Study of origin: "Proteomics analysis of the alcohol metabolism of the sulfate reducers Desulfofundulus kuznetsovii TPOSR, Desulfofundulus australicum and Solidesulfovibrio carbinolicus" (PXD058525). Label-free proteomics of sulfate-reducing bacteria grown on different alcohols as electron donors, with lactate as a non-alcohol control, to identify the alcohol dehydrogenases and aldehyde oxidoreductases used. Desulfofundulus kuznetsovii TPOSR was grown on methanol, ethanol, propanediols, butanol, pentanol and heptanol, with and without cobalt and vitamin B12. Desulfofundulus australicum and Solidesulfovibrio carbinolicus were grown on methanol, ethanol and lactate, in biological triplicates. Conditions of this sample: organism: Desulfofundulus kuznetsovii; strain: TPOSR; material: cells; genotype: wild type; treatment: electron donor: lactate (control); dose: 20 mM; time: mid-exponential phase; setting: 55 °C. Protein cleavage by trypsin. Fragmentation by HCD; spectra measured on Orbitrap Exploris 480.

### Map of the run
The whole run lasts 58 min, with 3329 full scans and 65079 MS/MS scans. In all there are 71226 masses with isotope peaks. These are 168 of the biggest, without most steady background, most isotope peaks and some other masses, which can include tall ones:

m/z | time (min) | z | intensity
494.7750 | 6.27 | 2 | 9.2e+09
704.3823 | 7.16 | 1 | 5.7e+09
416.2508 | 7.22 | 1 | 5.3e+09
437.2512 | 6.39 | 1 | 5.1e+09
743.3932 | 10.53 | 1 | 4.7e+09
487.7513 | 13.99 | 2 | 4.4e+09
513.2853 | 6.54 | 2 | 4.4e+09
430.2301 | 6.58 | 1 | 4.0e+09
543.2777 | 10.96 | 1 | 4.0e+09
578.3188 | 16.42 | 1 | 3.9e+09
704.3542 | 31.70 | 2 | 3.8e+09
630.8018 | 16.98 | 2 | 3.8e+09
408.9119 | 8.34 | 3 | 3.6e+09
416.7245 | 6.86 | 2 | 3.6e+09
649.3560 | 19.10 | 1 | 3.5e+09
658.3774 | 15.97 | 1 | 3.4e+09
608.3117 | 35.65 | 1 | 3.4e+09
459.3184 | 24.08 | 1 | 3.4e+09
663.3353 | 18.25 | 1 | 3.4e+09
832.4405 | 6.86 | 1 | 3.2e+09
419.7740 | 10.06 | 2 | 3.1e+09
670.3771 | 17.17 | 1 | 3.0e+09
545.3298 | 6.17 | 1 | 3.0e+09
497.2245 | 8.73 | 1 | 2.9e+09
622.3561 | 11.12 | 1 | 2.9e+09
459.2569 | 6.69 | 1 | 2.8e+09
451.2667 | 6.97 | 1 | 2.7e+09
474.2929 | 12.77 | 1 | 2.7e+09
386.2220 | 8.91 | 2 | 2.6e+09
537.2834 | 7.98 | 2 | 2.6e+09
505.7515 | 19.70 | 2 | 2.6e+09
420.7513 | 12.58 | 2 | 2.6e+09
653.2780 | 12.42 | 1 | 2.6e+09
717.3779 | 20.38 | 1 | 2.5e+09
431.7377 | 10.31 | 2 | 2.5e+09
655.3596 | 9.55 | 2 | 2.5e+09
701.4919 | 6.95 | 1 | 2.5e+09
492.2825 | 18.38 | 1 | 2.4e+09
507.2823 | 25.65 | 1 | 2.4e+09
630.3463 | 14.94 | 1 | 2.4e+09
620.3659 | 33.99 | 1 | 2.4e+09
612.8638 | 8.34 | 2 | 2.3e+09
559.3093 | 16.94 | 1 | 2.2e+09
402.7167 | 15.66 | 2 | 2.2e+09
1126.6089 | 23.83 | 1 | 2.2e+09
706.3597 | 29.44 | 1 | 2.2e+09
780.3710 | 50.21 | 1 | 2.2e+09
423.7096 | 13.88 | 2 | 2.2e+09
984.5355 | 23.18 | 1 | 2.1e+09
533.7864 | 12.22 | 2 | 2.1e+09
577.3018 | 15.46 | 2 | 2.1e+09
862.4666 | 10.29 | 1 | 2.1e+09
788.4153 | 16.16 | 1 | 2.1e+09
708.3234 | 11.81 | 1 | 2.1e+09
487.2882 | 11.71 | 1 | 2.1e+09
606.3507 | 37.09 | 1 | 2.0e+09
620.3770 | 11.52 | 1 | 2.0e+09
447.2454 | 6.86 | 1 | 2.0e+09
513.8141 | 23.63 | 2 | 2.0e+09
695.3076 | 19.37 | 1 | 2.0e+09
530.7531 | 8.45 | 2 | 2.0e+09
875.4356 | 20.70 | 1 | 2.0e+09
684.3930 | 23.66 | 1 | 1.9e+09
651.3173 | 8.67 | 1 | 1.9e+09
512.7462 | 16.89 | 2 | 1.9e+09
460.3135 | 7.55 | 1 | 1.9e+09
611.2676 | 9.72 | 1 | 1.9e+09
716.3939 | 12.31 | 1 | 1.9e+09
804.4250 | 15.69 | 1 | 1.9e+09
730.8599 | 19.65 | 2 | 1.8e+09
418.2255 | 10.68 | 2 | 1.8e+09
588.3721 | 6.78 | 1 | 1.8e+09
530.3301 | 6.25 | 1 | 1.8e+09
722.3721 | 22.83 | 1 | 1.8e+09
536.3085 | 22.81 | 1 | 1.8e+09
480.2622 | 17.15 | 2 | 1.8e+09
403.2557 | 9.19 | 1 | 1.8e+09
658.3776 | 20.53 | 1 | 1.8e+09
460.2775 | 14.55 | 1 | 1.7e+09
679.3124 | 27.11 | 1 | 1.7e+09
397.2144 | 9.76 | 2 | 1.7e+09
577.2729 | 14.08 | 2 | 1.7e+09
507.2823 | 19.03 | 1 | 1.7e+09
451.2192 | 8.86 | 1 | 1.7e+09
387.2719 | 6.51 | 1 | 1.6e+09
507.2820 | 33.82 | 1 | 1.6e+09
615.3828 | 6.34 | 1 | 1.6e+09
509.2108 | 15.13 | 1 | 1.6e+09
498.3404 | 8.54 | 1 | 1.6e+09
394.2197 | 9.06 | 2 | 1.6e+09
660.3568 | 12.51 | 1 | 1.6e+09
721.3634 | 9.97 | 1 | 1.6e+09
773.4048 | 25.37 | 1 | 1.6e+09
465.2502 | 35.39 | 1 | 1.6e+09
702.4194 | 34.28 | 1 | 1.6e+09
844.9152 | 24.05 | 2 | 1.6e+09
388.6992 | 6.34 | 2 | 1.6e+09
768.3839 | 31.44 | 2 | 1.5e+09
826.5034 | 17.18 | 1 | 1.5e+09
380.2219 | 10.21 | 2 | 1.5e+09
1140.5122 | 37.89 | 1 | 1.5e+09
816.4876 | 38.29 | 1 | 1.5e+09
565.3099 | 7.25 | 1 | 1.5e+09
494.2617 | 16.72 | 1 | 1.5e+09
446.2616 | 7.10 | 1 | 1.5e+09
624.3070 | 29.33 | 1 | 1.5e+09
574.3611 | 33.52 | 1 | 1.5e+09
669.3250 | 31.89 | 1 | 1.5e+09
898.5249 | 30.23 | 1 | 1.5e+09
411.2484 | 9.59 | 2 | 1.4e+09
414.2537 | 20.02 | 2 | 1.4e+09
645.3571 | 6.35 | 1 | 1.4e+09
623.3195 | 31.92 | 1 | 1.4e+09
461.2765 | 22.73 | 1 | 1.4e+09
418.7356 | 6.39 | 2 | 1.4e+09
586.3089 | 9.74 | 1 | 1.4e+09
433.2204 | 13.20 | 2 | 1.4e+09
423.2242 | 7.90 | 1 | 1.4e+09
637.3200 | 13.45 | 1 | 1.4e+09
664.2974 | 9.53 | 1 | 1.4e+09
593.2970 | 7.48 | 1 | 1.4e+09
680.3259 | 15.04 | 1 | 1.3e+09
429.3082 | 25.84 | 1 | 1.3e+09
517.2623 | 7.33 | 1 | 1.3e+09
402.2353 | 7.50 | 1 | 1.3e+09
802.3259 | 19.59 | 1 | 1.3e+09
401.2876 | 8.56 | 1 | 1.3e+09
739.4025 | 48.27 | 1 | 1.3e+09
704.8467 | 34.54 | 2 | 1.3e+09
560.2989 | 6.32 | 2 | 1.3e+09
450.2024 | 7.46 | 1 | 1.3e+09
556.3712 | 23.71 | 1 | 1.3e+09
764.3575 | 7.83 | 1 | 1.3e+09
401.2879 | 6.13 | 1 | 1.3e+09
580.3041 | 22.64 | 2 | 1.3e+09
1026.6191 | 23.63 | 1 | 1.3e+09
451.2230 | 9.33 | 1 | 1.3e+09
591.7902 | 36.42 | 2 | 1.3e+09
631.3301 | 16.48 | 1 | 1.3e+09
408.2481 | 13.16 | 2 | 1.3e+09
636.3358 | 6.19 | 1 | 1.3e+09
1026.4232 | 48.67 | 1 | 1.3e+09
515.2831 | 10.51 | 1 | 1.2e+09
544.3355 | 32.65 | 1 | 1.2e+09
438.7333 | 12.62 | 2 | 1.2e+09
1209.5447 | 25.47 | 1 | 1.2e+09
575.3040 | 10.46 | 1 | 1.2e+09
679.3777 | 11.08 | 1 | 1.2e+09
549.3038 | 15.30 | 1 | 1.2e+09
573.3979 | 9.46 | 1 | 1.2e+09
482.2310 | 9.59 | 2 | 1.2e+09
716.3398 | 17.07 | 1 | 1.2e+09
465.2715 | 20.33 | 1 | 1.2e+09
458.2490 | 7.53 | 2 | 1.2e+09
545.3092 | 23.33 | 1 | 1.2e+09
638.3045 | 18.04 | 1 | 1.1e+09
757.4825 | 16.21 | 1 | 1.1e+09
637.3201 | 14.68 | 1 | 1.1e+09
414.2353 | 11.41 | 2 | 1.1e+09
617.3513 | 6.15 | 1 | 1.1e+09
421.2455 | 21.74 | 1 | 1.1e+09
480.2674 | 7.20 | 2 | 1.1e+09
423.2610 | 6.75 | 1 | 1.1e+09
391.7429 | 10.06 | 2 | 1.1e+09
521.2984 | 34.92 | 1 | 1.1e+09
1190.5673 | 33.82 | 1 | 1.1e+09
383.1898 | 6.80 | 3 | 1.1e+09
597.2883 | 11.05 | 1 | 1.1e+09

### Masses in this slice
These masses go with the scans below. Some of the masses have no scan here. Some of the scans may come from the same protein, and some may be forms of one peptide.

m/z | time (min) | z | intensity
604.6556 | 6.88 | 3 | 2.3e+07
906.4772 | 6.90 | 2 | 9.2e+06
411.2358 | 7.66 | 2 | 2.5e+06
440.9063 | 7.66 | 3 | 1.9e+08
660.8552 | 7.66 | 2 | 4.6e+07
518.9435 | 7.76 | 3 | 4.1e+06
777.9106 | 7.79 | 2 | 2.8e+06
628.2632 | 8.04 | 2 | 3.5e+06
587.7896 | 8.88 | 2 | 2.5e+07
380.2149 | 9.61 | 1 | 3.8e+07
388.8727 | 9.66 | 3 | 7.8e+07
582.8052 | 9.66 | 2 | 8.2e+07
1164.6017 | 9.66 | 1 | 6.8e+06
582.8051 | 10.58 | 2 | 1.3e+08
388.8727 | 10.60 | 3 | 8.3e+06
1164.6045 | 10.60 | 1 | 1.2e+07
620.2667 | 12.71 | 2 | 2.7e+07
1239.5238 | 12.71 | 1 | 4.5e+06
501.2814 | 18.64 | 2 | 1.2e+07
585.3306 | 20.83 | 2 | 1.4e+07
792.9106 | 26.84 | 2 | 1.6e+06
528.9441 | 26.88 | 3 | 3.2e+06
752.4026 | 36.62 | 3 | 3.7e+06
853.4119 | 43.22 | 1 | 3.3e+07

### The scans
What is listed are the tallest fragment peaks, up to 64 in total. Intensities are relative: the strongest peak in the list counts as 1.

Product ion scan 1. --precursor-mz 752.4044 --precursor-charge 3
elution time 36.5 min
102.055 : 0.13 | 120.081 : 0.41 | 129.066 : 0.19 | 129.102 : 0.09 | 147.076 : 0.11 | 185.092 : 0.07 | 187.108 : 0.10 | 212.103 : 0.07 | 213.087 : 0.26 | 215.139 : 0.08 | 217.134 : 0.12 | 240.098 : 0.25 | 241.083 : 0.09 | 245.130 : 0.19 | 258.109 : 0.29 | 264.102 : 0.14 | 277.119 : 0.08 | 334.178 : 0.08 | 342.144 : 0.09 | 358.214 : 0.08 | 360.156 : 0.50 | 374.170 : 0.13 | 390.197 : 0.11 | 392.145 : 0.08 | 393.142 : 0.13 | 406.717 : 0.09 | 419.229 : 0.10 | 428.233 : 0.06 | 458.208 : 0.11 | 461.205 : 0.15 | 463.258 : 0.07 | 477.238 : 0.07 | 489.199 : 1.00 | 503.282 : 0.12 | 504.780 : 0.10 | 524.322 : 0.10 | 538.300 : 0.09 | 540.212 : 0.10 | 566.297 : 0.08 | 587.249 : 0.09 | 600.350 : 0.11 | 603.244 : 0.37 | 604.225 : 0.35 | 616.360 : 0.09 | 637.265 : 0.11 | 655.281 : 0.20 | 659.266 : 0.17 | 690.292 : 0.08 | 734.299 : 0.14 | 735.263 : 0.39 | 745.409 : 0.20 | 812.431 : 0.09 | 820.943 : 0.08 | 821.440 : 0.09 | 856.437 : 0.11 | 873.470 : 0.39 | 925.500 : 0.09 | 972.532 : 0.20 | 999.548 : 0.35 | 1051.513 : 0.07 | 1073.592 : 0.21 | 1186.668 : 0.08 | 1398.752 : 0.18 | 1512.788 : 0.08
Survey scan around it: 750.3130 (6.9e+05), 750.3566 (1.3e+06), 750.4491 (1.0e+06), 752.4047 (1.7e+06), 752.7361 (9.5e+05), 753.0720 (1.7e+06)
Assignments: 390.197 = y(3); 503.282 = y(4); 616.360 = y(5); 745.409 = y(6); 873.470 = y(7); 972.532 = y(8); 1073.592 = y(9); 1186.668 = y(10); 1398.752 = y(12); 1512.788 = y(13); 820.943 = y(14)^2; 999.548 = y(17)^2; 258.109 = b(2); 129.102 = y(1)-H2O; 856.437 = y(7)-NH3; 428.233 = y(7)-H2O^2; 812.431 = y(14)-NH3^2; 240.098 = b(2)-H2O; 241.083 = b(2)-NH3; 1051.513 = b(9)-H2O; 102.055 = a(1); 358.214 = int. PFI; 600.350 = int. PFIKN; 120.081 = imm. F; 821.440 = y(14)^2 M+1
Ranked matches:
1) EQPFIKNPDITVQELLNEK [99%]

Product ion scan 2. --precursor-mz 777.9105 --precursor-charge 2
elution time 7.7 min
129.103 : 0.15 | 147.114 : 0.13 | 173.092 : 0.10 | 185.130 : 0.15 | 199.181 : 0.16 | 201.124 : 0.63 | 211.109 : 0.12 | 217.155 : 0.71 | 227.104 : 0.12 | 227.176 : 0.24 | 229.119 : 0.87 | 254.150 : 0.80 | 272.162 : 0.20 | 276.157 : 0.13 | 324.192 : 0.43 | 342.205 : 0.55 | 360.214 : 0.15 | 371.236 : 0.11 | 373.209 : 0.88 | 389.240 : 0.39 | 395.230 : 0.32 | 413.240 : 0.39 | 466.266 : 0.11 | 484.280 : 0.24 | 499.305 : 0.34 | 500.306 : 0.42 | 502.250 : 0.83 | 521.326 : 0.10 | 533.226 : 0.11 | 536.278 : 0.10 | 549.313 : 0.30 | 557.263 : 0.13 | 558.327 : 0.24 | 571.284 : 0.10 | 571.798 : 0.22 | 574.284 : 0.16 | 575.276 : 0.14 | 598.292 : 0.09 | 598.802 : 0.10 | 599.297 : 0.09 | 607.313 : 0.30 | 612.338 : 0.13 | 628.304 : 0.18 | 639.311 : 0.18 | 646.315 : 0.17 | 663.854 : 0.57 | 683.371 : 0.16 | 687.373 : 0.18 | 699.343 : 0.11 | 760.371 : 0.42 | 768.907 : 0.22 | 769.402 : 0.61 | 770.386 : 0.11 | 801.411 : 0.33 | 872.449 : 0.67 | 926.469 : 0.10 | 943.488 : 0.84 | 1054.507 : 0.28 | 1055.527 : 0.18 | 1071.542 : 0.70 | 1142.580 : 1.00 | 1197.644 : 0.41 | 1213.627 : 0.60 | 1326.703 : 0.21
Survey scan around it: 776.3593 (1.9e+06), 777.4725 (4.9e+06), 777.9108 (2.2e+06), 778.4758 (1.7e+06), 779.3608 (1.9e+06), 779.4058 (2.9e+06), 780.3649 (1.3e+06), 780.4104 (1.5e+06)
Assignments: 147.114 = y(1); 276.157 = y(2); 373.209 = y(3); 558.327 = y(5); 687.373 = y(6); 801.411 = y(7); 872.449 = y(8); 943.488 = y(9); 1071.542 = y(10); 536.278 = y(10)^2; 1142.580 = y(11); 571.798 = y(11)^2; 1213.627 = y(12); 607.313 = y(12)^2; 1326.703 = y(13); 663.854 = y(13)^2; 229.119 = b(2); 342.205 = b(3); 413.240 = b(4); 484.280 = b(5); 612.338 = b(6); 683.371 = b(7); 1054.507 = b(11); 129.103 = y(1)-H2O; 926.469 = y(9)-NH3; 598.802 = y(12)-NH3^2; 211.109 = b(2)-H2O; 324.192 = b(3)-H2O; 395.230 = b(4)-H2O; 466.266 = b(5)-H2O; 201.124 = a(2); 768.907 = p-H2O^2; 769.402 = p-NH3^2; 185.130 = int. LA; 227.104 = int. PE
Ranked matches:
1) EVLAAQAANEGKPEK [99%]

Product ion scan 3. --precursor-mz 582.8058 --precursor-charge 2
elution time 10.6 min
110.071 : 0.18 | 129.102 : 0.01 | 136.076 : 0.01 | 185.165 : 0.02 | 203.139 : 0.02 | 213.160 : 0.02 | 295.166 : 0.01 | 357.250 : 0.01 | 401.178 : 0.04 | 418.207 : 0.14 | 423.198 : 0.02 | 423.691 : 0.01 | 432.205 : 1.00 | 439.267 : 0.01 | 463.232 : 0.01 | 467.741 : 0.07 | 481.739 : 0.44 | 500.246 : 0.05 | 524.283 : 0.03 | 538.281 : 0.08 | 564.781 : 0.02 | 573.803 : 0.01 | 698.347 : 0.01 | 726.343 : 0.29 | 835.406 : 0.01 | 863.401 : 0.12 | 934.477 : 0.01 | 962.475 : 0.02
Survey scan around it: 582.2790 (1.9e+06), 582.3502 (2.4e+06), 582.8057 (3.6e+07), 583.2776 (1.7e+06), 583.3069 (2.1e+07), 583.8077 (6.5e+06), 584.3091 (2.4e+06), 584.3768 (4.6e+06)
Assignments: 203.139 = y(2); 439.267 = y(4); 401.178 = b(3); 500.246 = b(4); 726.343 = b(6); 863.401 = b(7); 432.205 = b(7)^2; 962.475 = b(8); 481.739 = b(8)^2; 538.281 = b(9)^2; 423.198 = b(7)-H2O^2; 423.691 = b(7)-NH3^2; 698.347 = a(6); 835.406 = a(7); 934.477 = a(8); 573.803 = p-H2O^2; 185.165 = int. VI-CO; 213.160 = int. VI; 463.232 = int. VPEH; 110.071 = imm. H
Ranked matches:
1) REDVPEHVIA [99%]

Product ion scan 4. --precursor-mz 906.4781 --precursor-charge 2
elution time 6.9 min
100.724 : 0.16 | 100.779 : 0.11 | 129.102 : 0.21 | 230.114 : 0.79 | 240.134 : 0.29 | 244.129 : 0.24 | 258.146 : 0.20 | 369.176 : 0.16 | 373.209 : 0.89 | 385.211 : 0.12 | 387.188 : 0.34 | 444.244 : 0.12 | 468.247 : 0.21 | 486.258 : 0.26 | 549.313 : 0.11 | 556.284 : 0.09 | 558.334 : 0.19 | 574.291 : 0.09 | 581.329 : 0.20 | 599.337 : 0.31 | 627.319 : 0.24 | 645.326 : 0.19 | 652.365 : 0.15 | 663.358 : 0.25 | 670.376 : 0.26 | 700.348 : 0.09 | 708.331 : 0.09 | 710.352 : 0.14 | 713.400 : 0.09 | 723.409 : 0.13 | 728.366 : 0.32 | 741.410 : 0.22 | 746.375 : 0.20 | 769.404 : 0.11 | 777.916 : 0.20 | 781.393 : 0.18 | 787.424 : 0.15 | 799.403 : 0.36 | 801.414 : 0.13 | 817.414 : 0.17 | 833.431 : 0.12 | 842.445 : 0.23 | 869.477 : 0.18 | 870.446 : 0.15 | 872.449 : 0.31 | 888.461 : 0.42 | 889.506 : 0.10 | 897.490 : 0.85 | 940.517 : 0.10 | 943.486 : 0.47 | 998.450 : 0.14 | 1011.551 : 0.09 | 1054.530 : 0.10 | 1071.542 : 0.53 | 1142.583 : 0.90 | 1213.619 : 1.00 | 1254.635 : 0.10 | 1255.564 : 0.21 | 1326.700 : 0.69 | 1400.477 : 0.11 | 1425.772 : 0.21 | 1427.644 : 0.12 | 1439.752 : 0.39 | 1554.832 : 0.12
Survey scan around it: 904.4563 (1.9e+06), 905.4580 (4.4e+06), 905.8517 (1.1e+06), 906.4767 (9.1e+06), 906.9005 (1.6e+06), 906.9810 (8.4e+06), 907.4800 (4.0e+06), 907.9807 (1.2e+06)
Against scan 2, this peptide measures about 257.14 Da heavier. The peaks in common include that scan's y(5), y(7), y(8), y(9), y(10), y(11), y(12) and y(13). Shifted by that mass: scan 2's b(2) to 486.258 (b(4) here), b(3) to 599.337 (b(5) here), b(4) to 670.376 (b(6) here), b(5) to 741.410 (b(7) here), b(6) to 869.477 (b(8) here).
Assignments: 373.209 = y(3); 558.334 = y(5); 801.414 = y(7); 872.449 = y(8); 943.486 = y(9); 1071.542 = y(10); 1142.583 = y(11); 1213.619 = y(12); 1326.700 = y(13); 1425.772 = y(14); 713.400 = y(14)^2; 1554.832 = y(15); 777.916 = y(15)^2; 258.146 = b(2); 387.188 = b(3); 486.258 = b(4); 599.337 = b(5); 670.376 = b(6); 741.410 = b(7); 869.477 = b(8); 940.517 = b(9); 1011.551 = b(10); 1254.635 = b(12); 1439.752 = b(14); 833.431 = b(16)^2; 129.102 = y(1)-H2O; 1054.530 = y(10)-NH3; 769.404 = y(15)-NH3^2; 240.134 = b(2)-H2O; 369.176 = b(3)-H2O; 468.247 = b(4)-H2O; 581.329 = b(5)-H2O; 652.365 = b(6)-H2O; 723.409 = b(7)-H2O; 897.490 = p-H2O^2
Ranked matches:
1) EKEVLAAQAANEGKPEK [99%]

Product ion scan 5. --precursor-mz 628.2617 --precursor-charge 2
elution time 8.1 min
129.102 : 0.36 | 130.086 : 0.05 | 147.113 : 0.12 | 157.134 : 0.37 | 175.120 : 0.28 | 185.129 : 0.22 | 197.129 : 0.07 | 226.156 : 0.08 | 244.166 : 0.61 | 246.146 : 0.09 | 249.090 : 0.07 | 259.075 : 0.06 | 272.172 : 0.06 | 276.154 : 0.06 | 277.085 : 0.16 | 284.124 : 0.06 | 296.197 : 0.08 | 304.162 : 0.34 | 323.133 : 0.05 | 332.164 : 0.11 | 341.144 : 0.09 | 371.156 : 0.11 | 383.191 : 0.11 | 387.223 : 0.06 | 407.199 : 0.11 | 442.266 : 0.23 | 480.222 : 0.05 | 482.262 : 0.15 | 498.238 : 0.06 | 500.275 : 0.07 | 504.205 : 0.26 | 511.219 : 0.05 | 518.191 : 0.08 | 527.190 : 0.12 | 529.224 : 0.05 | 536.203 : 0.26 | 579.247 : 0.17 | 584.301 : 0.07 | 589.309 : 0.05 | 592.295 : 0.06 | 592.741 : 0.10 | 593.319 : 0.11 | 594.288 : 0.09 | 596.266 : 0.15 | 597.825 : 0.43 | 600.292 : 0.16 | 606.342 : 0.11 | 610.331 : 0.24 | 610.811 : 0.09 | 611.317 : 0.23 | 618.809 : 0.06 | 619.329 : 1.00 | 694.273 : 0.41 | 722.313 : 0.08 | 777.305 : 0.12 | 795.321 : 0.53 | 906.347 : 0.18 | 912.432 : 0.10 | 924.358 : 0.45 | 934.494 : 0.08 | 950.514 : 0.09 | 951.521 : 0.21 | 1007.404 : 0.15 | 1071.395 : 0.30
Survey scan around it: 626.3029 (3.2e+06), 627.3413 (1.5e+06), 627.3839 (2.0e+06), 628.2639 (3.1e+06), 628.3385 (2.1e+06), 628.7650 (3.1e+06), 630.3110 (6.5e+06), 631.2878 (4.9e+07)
Assignments: 147.113 = y(1); 276.154 = y(2); 407.199 = y(3); 579.247 = y(5); 694.273 = y(6); 795.321 = y(7); 924.358 = y(8); 1071.395 = y(9); 536.203 = y(9)^2; 592.741 = y(10)^2; 185.129 = b(2); 332.164 = b(3); 129.102 = y(1)-H2O; 130.086 = y(1)-NH3; 777.305 = y(7)-H2O; 906.347 = y(8)-H2O; 1007.404 = y(9)-CH4SO; 504.205 = y(9)-CH4SO^2; 527.190 = y(9)-H2O^2; 157.134 = a(2); 596.266 = p-CH4SO^2
Ranked matches:
1) ALM[Oxidation]ETN[Deamidated]GDMEK [99%]

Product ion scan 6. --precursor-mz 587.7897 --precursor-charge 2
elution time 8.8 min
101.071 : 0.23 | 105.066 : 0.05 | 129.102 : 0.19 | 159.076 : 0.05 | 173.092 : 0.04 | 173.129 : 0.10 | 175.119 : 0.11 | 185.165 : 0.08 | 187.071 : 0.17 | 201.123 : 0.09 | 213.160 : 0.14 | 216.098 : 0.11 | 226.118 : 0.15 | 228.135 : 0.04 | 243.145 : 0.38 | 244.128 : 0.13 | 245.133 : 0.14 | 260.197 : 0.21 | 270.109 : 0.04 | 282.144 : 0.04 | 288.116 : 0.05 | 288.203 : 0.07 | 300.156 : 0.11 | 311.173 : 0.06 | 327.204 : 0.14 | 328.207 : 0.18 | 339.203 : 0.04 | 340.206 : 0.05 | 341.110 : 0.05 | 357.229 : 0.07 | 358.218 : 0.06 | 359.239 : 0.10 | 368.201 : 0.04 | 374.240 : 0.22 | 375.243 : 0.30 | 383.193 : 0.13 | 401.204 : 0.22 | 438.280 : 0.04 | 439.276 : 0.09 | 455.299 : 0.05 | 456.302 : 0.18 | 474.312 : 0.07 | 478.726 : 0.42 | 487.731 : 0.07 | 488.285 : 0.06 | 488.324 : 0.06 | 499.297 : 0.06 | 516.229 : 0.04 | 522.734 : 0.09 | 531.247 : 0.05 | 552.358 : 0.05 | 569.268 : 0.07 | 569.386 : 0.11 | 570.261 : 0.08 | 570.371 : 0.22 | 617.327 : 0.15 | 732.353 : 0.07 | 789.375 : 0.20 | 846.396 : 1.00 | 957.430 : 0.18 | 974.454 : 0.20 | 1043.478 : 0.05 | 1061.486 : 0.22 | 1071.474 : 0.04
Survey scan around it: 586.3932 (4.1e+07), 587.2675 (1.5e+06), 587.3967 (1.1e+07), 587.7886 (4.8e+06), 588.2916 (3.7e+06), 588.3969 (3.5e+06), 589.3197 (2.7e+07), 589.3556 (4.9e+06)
Assignments: 175.119 = y(1); 288.203 = y(2); 359.239 = y(3); 488.285 = y(4); 617.327 = y(5); 732.353 = y(6); 789.375 = y(7); 846.396 = y(8); 974.454 = y(9); 487.731 = y(9)^2; 1061.486 = y(10); 531.247 = y(10)^2; 201.123 = b(2); 957.430 = y(9)-NH3; 478.726 = y(9)-H2O^2; 1043.478 = y(10)-H2O; 522.734 = y(10)-NH3^2; 311.173 = b(3)-H2O; 173.129 = a(2); 216.098 = int. SQ; 101.071 = imm. Q
Ranked matches:
1) LSQGGDEEALR [99%]

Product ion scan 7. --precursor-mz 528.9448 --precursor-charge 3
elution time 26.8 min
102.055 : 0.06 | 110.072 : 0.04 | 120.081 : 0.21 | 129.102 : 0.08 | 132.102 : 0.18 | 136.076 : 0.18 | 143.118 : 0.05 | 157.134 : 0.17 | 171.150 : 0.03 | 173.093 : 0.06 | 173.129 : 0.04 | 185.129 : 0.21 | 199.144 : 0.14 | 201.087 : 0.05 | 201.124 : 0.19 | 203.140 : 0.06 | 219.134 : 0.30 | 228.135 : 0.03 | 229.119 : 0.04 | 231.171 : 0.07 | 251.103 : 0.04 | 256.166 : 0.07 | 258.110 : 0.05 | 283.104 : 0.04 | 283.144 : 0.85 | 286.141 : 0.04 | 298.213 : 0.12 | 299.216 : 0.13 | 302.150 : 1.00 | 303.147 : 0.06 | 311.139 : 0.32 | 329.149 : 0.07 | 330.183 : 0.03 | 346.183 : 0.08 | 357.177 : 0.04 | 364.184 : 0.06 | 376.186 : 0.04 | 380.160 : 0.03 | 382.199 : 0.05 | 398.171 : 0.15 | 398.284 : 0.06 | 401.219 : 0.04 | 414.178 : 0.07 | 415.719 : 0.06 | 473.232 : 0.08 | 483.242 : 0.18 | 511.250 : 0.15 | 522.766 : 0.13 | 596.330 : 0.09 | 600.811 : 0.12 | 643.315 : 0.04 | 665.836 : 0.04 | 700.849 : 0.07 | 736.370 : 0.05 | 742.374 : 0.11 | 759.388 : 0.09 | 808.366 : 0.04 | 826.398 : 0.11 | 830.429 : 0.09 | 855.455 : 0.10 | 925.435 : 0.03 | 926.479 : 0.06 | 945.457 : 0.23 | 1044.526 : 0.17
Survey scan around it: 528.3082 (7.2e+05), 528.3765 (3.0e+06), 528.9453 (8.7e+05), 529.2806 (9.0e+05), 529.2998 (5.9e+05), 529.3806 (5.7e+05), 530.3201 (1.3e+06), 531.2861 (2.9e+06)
Assignments: 346.183 = y(4); 483.242 = y(5); 596.330 = y(6); 759.388 = y(7); 830.429 = y(8); 415.719 = y(8)^2; 945.457 = y(9); 473.232 = y(9)^2; 1044.526 = y(10); 522.766 = y(10)^2; 600.811 = y(12)^2; 700.849 = y(14)^2; 736.370 = y(15)^2; 185.129 = b(2); 256.166 = b(3); 157.134 = a(2); 258.110 = int. AEG; 286.141 = int. EGV; 329.149 = int. AAEG; 357.177 = int. AEGV; 102.055 = imm. E; 110.072 = imm. H; 136.076 = imm. Y
Ranked matches:
1) IAAEGVVDAYIHGGGR [99%]

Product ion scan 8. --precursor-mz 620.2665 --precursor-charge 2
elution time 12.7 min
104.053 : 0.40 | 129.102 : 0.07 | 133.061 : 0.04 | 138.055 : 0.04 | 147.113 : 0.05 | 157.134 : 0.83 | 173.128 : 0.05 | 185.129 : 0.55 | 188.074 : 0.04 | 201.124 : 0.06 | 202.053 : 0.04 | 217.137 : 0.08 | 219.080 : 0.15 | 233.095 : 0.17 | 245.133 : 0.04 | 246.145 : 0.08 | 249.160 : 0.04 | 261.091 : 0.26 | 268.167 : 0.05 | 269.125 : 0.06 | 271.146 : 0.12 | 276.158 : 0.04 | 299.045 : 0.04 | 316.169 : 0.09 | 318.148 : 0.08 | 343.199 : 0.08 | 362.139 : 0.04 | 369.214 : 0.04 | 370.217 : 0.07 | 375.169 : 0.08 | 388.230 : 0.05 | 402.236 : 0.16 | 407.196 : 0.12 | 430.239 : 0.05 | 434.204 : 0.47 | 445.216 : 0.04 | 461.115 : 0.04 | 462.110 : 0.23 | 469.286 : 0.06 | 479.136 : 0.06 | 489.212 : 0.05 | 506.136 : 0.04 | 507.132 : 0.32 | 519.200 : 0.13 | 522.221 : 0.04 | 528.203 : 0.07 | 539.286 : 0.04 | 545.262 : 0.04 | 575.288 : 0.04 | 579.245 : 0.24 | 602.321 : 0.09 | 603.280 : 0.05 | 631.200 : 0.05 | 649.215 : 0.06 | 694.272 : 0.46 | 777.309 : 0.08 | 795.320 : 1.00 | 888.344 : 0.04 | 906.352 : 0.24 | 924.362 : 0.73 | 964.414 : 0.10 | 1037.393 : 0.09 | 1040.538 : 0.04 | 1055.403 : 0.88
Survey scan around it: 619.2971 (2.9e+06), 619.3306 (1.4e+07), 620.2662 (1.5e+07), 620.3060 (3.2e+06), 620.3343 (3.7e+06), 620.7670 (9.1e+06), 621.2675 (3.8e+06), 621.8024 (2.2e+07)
Relative to scan 5, the neutral mass is about 15.99 Da lighter. The peaks in common include scan 5's b(2), y(1), y(2), y(3), y(5), y(6), y(7) and y(8). Moved by the same mass, divided by the ion's charge: scan 5's b(3) to 316.169, y(9) to 1055.403, y(9)^2 to 528.203.
Assignments: 147.113 = y(1); 276.158 = y(2); 407.196 = y(3); 522.221 = y(4); 579.245 = y(5); 694.272 = y(6); 795.320 = y(7); 924.362 = y(8); 1055.403 = y(9); 528.203 = y(9)^2; 185.129 = b(2); 316.169 = b(3); 445.216 = b(4); 129.102 = y(1)-H2O; 777.309 = y(7)-H2O; 906.352 = y(8)-H2O; 1037.393 = y(9)-H2O; 519.200 = y(9)-H2O^2; 157.134 = a(2); 217.137 = int. LM-CO; 233.095 = int. ME-CO; 245.133 = int. LM; 261.091 = int. ME; 362.139 = int. MET; 104.053 = imm. M
Ranked matches:
1) ALMETN[Deamidated]GDMEK [99%]

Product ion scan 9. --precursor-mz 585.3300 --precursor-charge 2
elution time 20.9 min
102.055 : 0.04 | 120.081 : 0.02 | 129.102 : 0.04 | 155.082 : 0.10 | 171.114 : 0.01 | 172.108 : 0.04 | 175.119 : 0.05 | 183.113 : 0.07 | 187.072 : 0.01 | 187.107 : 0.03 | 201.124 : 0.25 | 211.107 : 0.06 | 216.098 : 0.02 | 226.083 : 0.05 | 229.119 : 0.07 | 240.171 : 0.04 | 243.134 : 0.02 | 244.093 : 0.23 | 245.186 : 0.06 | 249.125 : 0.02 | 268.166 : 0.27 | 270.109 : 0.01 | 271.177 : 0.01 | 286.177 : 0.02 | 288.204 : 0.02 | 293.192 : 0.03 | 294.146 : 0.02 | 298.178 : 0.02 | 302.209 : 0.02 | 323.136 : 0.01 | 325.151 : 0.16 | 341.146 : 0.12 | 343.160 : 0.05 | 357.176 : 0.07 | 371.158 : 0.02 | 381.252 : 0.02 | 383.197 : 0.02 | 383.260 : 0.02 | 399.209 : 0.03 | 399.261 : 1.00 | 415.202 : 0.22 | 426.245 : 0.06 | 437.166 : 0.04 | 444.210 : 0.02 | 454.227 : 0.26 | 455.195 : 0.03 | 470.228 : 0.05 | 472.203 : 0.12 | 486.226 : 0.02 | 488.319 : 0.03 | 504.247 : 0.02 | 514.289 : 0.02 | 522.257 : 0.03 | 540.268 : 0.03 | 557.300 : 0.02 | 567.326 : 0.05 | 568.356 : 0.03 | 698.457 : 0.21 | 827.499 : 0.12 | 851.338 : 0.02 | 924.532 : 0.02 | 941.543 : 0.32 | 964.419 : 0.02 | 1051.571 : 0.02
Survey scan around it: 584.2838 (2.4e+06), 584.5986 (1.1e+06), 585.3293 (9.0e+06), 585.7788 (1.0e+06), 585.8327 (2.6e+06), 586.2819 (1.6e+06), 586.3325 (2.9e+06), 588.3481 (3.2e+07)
Assignments: 175.119 = y(1); 288.204 = y(2); 488.319 = y(4); 293.192 = y(5)^2; 698.457 = y(6); 827.499 = y(7); 941.543 = y(8); 229.119 = b(2); 343.160 = b(3); 472.203 = b(4); 271.177 = y(2)-NH3; 211.107 = b(2)-H2O; 325.151 = b(3)-H2O; 102.055 = a(1); 201.124 = a(2); 444.210 = a(4); 298.178 = int. PTV; 357.176 = int. NEI; 454.227 = int. NEIP
Ranked matches:
1) EVNEIPTVIR [98%]

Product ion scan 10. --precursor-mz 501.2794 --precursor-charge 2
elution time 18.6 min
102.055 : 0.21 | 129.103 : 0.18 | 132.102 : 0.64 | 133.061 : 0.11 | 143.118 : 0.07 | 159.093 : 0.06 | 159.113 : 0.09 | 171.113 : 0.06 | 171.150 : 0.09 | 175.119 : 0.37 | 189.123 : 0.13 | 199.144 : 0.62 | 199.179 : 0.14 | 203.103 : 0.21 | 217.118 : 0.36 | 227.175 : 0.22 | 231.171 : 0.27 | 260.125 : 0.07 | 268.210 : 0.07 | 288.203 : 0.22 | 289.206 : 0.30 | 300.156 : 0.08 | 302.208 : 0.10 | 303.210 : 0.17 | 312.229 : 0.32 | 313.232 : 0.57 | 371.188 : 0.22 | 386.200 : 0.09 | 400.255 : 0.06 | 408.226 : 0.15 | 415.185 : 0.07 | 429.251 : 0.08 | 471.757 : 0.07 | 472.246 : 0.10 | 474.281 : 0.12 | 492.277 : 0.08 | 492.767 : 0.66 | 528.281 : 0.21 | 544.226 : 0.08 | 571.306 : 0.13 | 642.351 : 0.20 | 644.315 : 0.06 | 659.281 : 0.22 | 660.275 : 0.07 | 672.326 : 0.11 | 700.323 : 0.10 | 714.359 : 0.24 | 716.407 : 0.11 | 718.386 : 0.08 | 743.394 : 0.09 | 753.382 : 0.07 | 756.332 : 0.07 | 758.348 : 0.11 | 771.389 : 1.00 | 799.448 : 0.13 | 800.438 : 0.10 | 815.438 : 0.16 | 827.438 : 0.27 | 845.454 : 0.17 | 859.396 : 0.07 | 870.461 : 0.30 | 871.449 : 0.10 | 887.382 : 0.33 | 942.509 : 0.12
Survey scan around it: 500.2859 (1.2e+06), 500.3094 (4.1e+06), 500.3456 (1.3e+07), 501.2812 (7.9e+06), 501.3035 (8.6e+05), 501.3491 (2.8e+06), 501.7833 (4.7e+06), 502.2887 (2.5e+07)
Assignments: 175.119 = y(1); 288.203 = y(2); 474.281 = y(3); 716.407 = y(5); 845.454 = y(6); 528.281 = b(4); 714.359 = b(5); 827.438 = b(6); 799.448 = a(6); 492.277 = p-H2O^2; 492.767 = p-NH3^2; 102.055 = imm. E; 159.093 = imm. W
Ranked matches:
1) RELEWLR [98%]

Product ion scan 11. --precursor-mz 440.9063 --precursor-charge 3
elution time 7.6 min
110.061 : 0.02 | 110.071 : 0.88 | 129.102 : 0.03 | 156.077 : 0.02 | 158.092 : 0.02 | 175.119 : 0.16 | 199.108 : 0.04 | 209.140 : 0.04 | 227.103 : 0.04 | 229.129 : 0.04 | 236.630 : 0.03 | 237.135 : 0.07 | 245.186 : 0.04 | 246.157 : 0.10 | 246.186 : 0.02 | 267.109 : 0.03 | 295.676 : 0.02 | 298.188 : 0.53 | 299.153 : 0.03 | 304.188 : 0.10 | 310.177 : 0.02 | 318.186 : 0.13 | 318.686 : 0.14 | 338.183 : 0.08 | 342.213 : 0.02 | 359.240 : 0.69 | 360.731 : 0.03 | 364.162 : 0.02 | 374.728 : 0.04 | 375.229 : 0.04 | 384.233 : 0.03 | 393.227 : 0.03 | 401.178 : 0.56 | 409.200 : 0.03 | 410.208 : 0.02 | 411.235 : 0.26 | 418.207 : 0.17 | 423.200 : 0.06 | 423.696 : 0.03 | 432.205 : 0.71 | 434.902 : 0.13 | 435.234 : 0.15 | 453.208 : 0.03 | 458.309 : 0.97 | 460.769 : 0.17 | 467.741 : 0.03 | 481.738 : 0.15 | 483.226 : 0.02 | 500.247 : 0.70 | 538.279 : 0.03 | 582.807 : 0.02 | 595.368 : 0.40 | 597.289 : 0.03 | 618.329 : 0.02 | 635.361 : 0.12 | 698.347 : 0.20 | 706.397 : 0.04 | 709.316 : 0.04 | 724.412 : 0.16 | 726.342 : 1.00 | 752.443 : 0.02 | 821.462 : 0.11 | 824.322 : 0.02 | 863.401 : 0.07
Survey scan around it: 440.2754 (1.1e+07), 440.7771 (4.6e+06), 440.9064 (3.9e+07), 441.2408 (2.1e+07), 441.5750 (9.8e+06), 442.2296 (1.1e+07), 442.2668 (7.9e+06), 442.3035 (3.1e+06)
Relative to scan 3, the neutral mass is about 156.10 Da heavier. The peaks in common include scan 3's b(3), b(4), b(6), b(7), b(7)^2, b(8)^2 and b(9)^2. Shifted by that mass: scan 3's y(2) to 359.240 (y(3) here), y(4) to 595.368 (y(5) here).
Assignments: 175.119 = y(1); 246.157 = y(2); 359.240 = y(3); 458.309 = y(4); 595.368 = y(5); 298.188 = y(5)^2; 724.412 = y(6); 821.462 = y(7); 411.235 = y(7)^2; 460.769 = y(8)^2; 582.807 = y(10)^2; 401.178 = b(3); 500.247 = b(4); 299.153 = b(5)^2; 726.342 = b(6); 863.401 = b(7); 432.205 = b(7)^2; 481.738 = b(8)^2; 538.279 = b(9)^2; 158.092 = y(1)-NH3; 229.129 = y(2)-NH3; 342.213 = y(3)-NH3; 706.397 = y(6)-H2O; 709.316 = b(6)-NH3; 423.200 = b(7)-H2O^2; 698.347 = a(6); 434.902 = p-H2O^3; 435.234 = p-NH3^3; 199.108 = int. PE-CO; 209.140 = int. HV-CO; 227.103 = int. PE; 237.135 = int. HV; 267.109 = int. EH; 364.162 = int. PEH; 110.071 = imm. H
Ranked matches:
1) REDVPEHVIAR [99%]

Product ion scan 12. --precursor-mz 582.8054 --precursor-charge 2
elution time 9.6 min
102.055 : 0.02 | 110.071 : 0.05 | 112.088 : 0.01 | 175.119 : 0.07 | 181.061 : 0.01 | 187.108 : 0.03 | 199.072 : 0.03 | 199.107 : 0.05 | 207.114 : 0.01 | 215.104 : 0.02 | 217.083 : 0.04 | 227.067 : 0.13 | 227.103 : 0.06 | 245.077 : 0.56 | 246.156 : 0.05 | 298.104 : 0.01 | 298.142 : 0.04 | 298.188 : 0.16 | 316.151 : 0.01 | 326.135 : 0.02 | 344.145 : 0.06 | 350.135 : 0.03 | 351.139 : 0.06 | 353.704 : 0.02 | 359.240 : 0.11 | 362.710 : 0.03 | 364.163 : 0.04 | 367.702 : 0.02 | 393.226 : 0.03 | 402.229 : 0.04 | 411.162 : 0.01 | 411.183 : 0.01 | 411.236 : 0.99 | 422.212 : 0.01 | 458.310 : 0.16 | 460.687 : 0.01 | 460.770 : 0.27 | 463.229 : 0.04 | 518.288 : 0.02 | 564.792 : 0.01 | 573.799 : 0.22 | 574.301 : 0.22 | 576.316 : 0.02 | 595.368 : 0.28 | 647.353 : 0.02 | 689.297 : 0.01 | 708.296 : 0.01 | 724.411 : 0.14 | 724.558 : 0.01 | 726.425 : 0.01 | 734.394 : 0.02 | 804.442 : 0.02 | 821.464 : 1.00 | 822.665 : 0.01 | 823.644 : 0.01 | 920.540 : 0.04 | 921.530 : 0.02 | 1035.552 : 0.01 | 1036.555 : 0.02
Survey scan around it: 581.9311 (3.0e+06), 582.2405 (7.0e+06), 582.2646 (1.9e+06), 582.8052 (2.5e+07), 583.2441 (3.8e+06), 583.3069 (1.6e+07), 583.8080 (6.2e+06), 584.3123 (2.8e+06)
Compared with scan 11, the neutral mass is about 156.10 Da lighter. Shared peaks include scan 11's y(3), y(4), y(5), y(5)^2, y(6), y(7), y(7)^2 and y(8)^2. Shifted by that mass: that scan's b(3) to 245.077 (b(2) here), b(4) to 344.145 (b(3) here).
Assignments: 175.119 = y(1); 246.156 = y(2); 359.240 = y(3); 458.310 = y(4); 595.368 = y(5); 298.188 = y(5)^2; 724.411 = y(6); 362.710 = y(6)^2; 821.464 = y(7); 411.236 = y(7)^2; 920.540 = y(8); 460.770 = y(8)^2; 1035.552 = y(9); 518.288 = y(9)^2; 245.077 = b(2); 344.145 = b(3); 353.704 = y(6)-H2O^2; 804.442 = y(7)-NH3; 402.229 = y(7)-H2O^2; 227.067 = b(2)-H2O; 326.135 = b(3)-H2O; 102.055 = a(1); 217.083 = a(2); 316.151 = a(3); 573.799 = p-H2O^2; 187.108 = int. DV-CO; 199.107 = int. PE-CO; 215.104 = int. DV; 227.103 = int. PE; 364.163 = int. PEH; 463.229 = int. VPEH; 576.316 = int. PEHVI; 647.353 = int. PEHVIA; 110.071 = imm. H; 112.088 = imm. R-NH3; 574.301 = p-H2O^2 M+1
Ranked matches:
1) EDVPEHVIAR [99%]

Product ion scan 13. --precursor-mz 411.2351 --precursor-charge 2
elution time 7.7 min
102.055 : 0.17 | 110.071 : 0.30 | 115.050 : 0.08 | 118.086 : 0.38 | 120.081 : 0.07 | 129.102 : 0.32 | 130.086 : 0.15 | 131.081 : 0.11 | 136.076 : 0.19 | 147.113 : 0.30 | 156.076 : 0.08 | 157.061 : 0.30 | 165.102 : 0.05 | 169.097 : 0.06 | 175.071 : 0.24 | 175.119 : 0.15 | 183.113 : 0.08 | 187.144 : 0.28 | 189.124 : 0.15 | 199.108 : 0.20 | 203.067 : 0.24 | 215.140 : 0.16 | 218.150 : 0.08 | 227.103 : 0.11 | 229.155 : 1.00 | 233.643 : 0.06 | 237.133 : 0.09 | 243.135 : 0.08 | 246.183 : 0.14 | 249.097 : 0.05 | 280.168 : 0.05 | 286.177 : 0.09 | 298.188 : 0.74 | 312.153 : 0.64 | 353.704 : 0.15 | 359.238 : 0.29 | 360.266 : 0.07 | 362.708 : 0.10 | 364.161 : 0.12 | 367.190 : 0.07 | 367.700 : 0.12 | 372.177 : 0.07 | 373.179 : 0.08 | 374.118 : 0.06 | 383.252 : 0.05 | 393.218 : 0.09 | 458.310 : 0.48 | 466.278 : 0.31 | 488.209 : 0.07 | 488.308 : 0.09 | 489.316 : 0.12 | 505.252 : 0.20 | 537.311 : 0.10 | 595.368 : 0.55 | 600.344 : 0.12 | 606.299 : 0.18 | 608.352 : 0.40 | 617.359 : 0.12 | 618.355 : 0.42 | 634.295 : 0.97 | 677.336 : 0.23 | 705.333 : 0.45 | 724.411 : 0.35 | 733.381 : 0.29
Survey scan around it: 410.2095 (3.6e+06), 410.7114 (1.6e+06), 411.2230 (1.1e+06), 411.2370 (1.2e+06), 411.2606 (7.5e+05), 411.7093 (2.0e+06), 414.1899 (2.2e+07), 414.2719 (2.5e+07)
Compared with scan 12, this peptide measures about 343.14 Da lighter. Recurring here: that scan's y(1), y(3), y(4), y(5), y(5)^2, y(6) and y(6)^2.
Assignments: 175.119 = y(1); 359.238 = y(3); 458.310 = y(4); 595.368 = y(5); 298.188 = y(5)^2; 724.411 = y(6); 362.708 = y(6)^2; 227.103 = b(2); 364.161 = b(3); 353.704 = y(6)-H2O^2; 199.108 = a(2); 102.055 = imm. E; 110.071 = imm. H
Ranked matches:
1) PEHVIAR [95%]

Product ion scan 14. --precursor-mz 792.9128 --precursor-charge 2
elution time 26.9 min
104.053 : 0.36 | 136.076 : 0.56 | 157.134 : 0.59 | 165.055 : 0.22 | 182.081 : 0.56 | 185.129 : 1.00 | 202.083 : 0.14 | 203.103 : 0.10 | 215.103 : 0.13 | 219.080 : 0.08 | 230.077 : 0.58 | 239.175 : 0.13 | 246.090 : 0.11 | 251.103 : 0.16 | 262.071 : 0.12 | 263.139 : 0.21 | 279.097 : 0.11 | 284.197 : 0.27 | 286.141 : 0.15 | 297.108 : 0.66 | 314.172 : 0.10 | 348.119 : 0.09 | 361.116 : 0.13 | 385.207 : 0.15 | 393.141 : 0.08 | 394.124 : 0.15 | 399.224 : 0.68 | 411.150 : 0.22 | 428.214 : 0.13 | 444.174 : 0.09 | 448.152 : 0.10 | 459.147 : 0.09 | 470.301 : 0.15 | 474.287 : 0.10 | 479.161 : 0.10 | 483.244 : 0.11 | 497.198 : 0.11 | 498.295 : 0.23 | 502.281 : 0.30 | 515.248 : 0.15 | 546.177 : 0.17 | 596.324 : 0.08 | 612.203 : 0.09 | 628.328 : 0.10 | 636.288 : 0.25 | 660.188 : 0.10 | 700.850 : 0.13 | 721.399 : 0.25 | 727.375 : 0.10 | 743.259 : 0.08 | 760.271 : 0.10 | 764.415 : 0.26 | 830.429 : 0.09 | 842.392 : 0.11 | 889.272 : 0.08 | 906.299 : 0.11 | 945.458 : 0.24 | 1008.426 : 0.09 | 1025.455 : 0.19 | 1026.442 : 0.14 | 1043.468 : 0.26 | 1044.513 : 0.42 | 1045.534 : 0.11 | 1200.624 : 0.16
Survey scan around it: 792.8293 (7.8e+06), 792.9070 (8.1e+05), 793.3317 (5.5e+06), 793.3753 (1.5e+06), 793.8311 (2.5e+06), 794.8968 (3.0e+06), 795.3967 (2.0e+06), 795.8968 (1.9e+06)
Same neutral mass as scan 7, at another charge and at about the same time. Recurring here: that scan's b(2), y(5), y(6), y(8), y(9), y(10) and y(14)^2.
Assignments: 483.244 = y(5); 596.324 = y(6); 830.429 = y(8); 945.458 = y(9); 1044.513 = y(10); 1200.624 = y(12); 700.850 = y(14)^2; 185.129 = b(2); 385.207 = b(4); 727.375 = y(15)-H2O^2; 157.134 = a(2); 286.141 = int. EGV; 314.172 = int. VVD; 136.076 = imm. Y
Ranked matches:
1) IAAEGVVDAYIHGGGR [90%]

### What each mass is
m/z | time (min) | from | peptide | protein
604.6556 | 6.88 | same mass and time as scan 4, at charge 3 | EKEVLAAQAANEGKPEK | tsf
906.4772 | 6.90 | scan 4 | EKEVLAAQAANEGKPEK | tsf
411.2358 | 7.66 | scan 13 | PEHVIAR | tsf
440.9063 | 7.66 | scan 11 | REDVPEHVIAR | tsf
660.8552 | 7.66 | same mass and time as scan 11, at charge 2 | REDVPEHVIAR | tsf
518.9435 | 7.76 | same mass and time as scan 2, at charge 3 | EVLAAQAANEGKPEK | tsf
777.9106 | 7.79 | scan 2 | EVLAAQAANEGKPEK | tsf
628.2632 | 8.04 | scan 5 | ALM[Oxidation]ETN[Deamidated]GDMEK | tsf
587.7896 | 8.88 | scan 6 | LSQGGDEEALR | Uncharacterized protein (A0A1M6ETY3)
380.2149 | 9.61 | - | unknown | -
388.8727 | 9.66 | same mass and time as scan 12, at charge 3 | EDVPEHVIAR | tsf
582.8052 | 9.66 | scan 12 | EDVPEHVIAR | tsf
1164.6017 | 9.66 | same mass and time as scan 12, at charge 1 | EDVPEHVIAR | tsf
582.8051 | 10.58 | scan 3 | REDVPEHVIA | tsf
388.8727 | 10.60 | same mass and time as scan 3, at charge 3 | REDVPEHVIA | tsf
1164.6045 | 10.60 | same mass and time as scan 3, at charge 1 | REDVPEHVIA | tsf
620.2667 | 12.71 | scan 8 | ALMETN[Deamidated]GDMEK | tsf
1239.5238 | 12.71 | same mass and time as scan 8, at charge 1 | ALMETN[Deamidated]GDMEK | tsf
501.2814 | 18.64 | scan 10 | RELEWLR | Uncharacterized protein (A0A1M6ETY3)
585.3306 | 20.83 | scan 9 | EVNEIPTVIR | Uncharacterized protein (A0A1M6ETY3)
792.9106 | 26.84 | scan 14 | IAAEGVVDAYIHGGGR | tsf
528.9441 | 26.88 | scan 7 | IAAEGVVDAYIHGGGR | tsf
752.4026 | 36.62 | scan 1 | EQPFIKNPDITVQELLNEK | tsf
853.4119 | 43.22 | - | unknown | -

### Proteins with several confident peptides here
- Scans 1, 2, 3, 4, 5, 7, 8, 11, 12, 13 and 14: 9 peptides of Elongation factor Ts (tsf, A0A1M6B2X9, Desulfofundulus thermosubterraneus). These scans cover residues 26-36, 56-71, 112-139 and 160-178 of its 217 residues.
- Scans 6, 9 and 10: 3 peptides of Uncharacterized protein (SAMN02745219_01275, A0A1M6ETY3, Desulfofundulus thermosubterraneus). These scans cover residues 8-17, 30-40 and 51-57 of its 187 residues.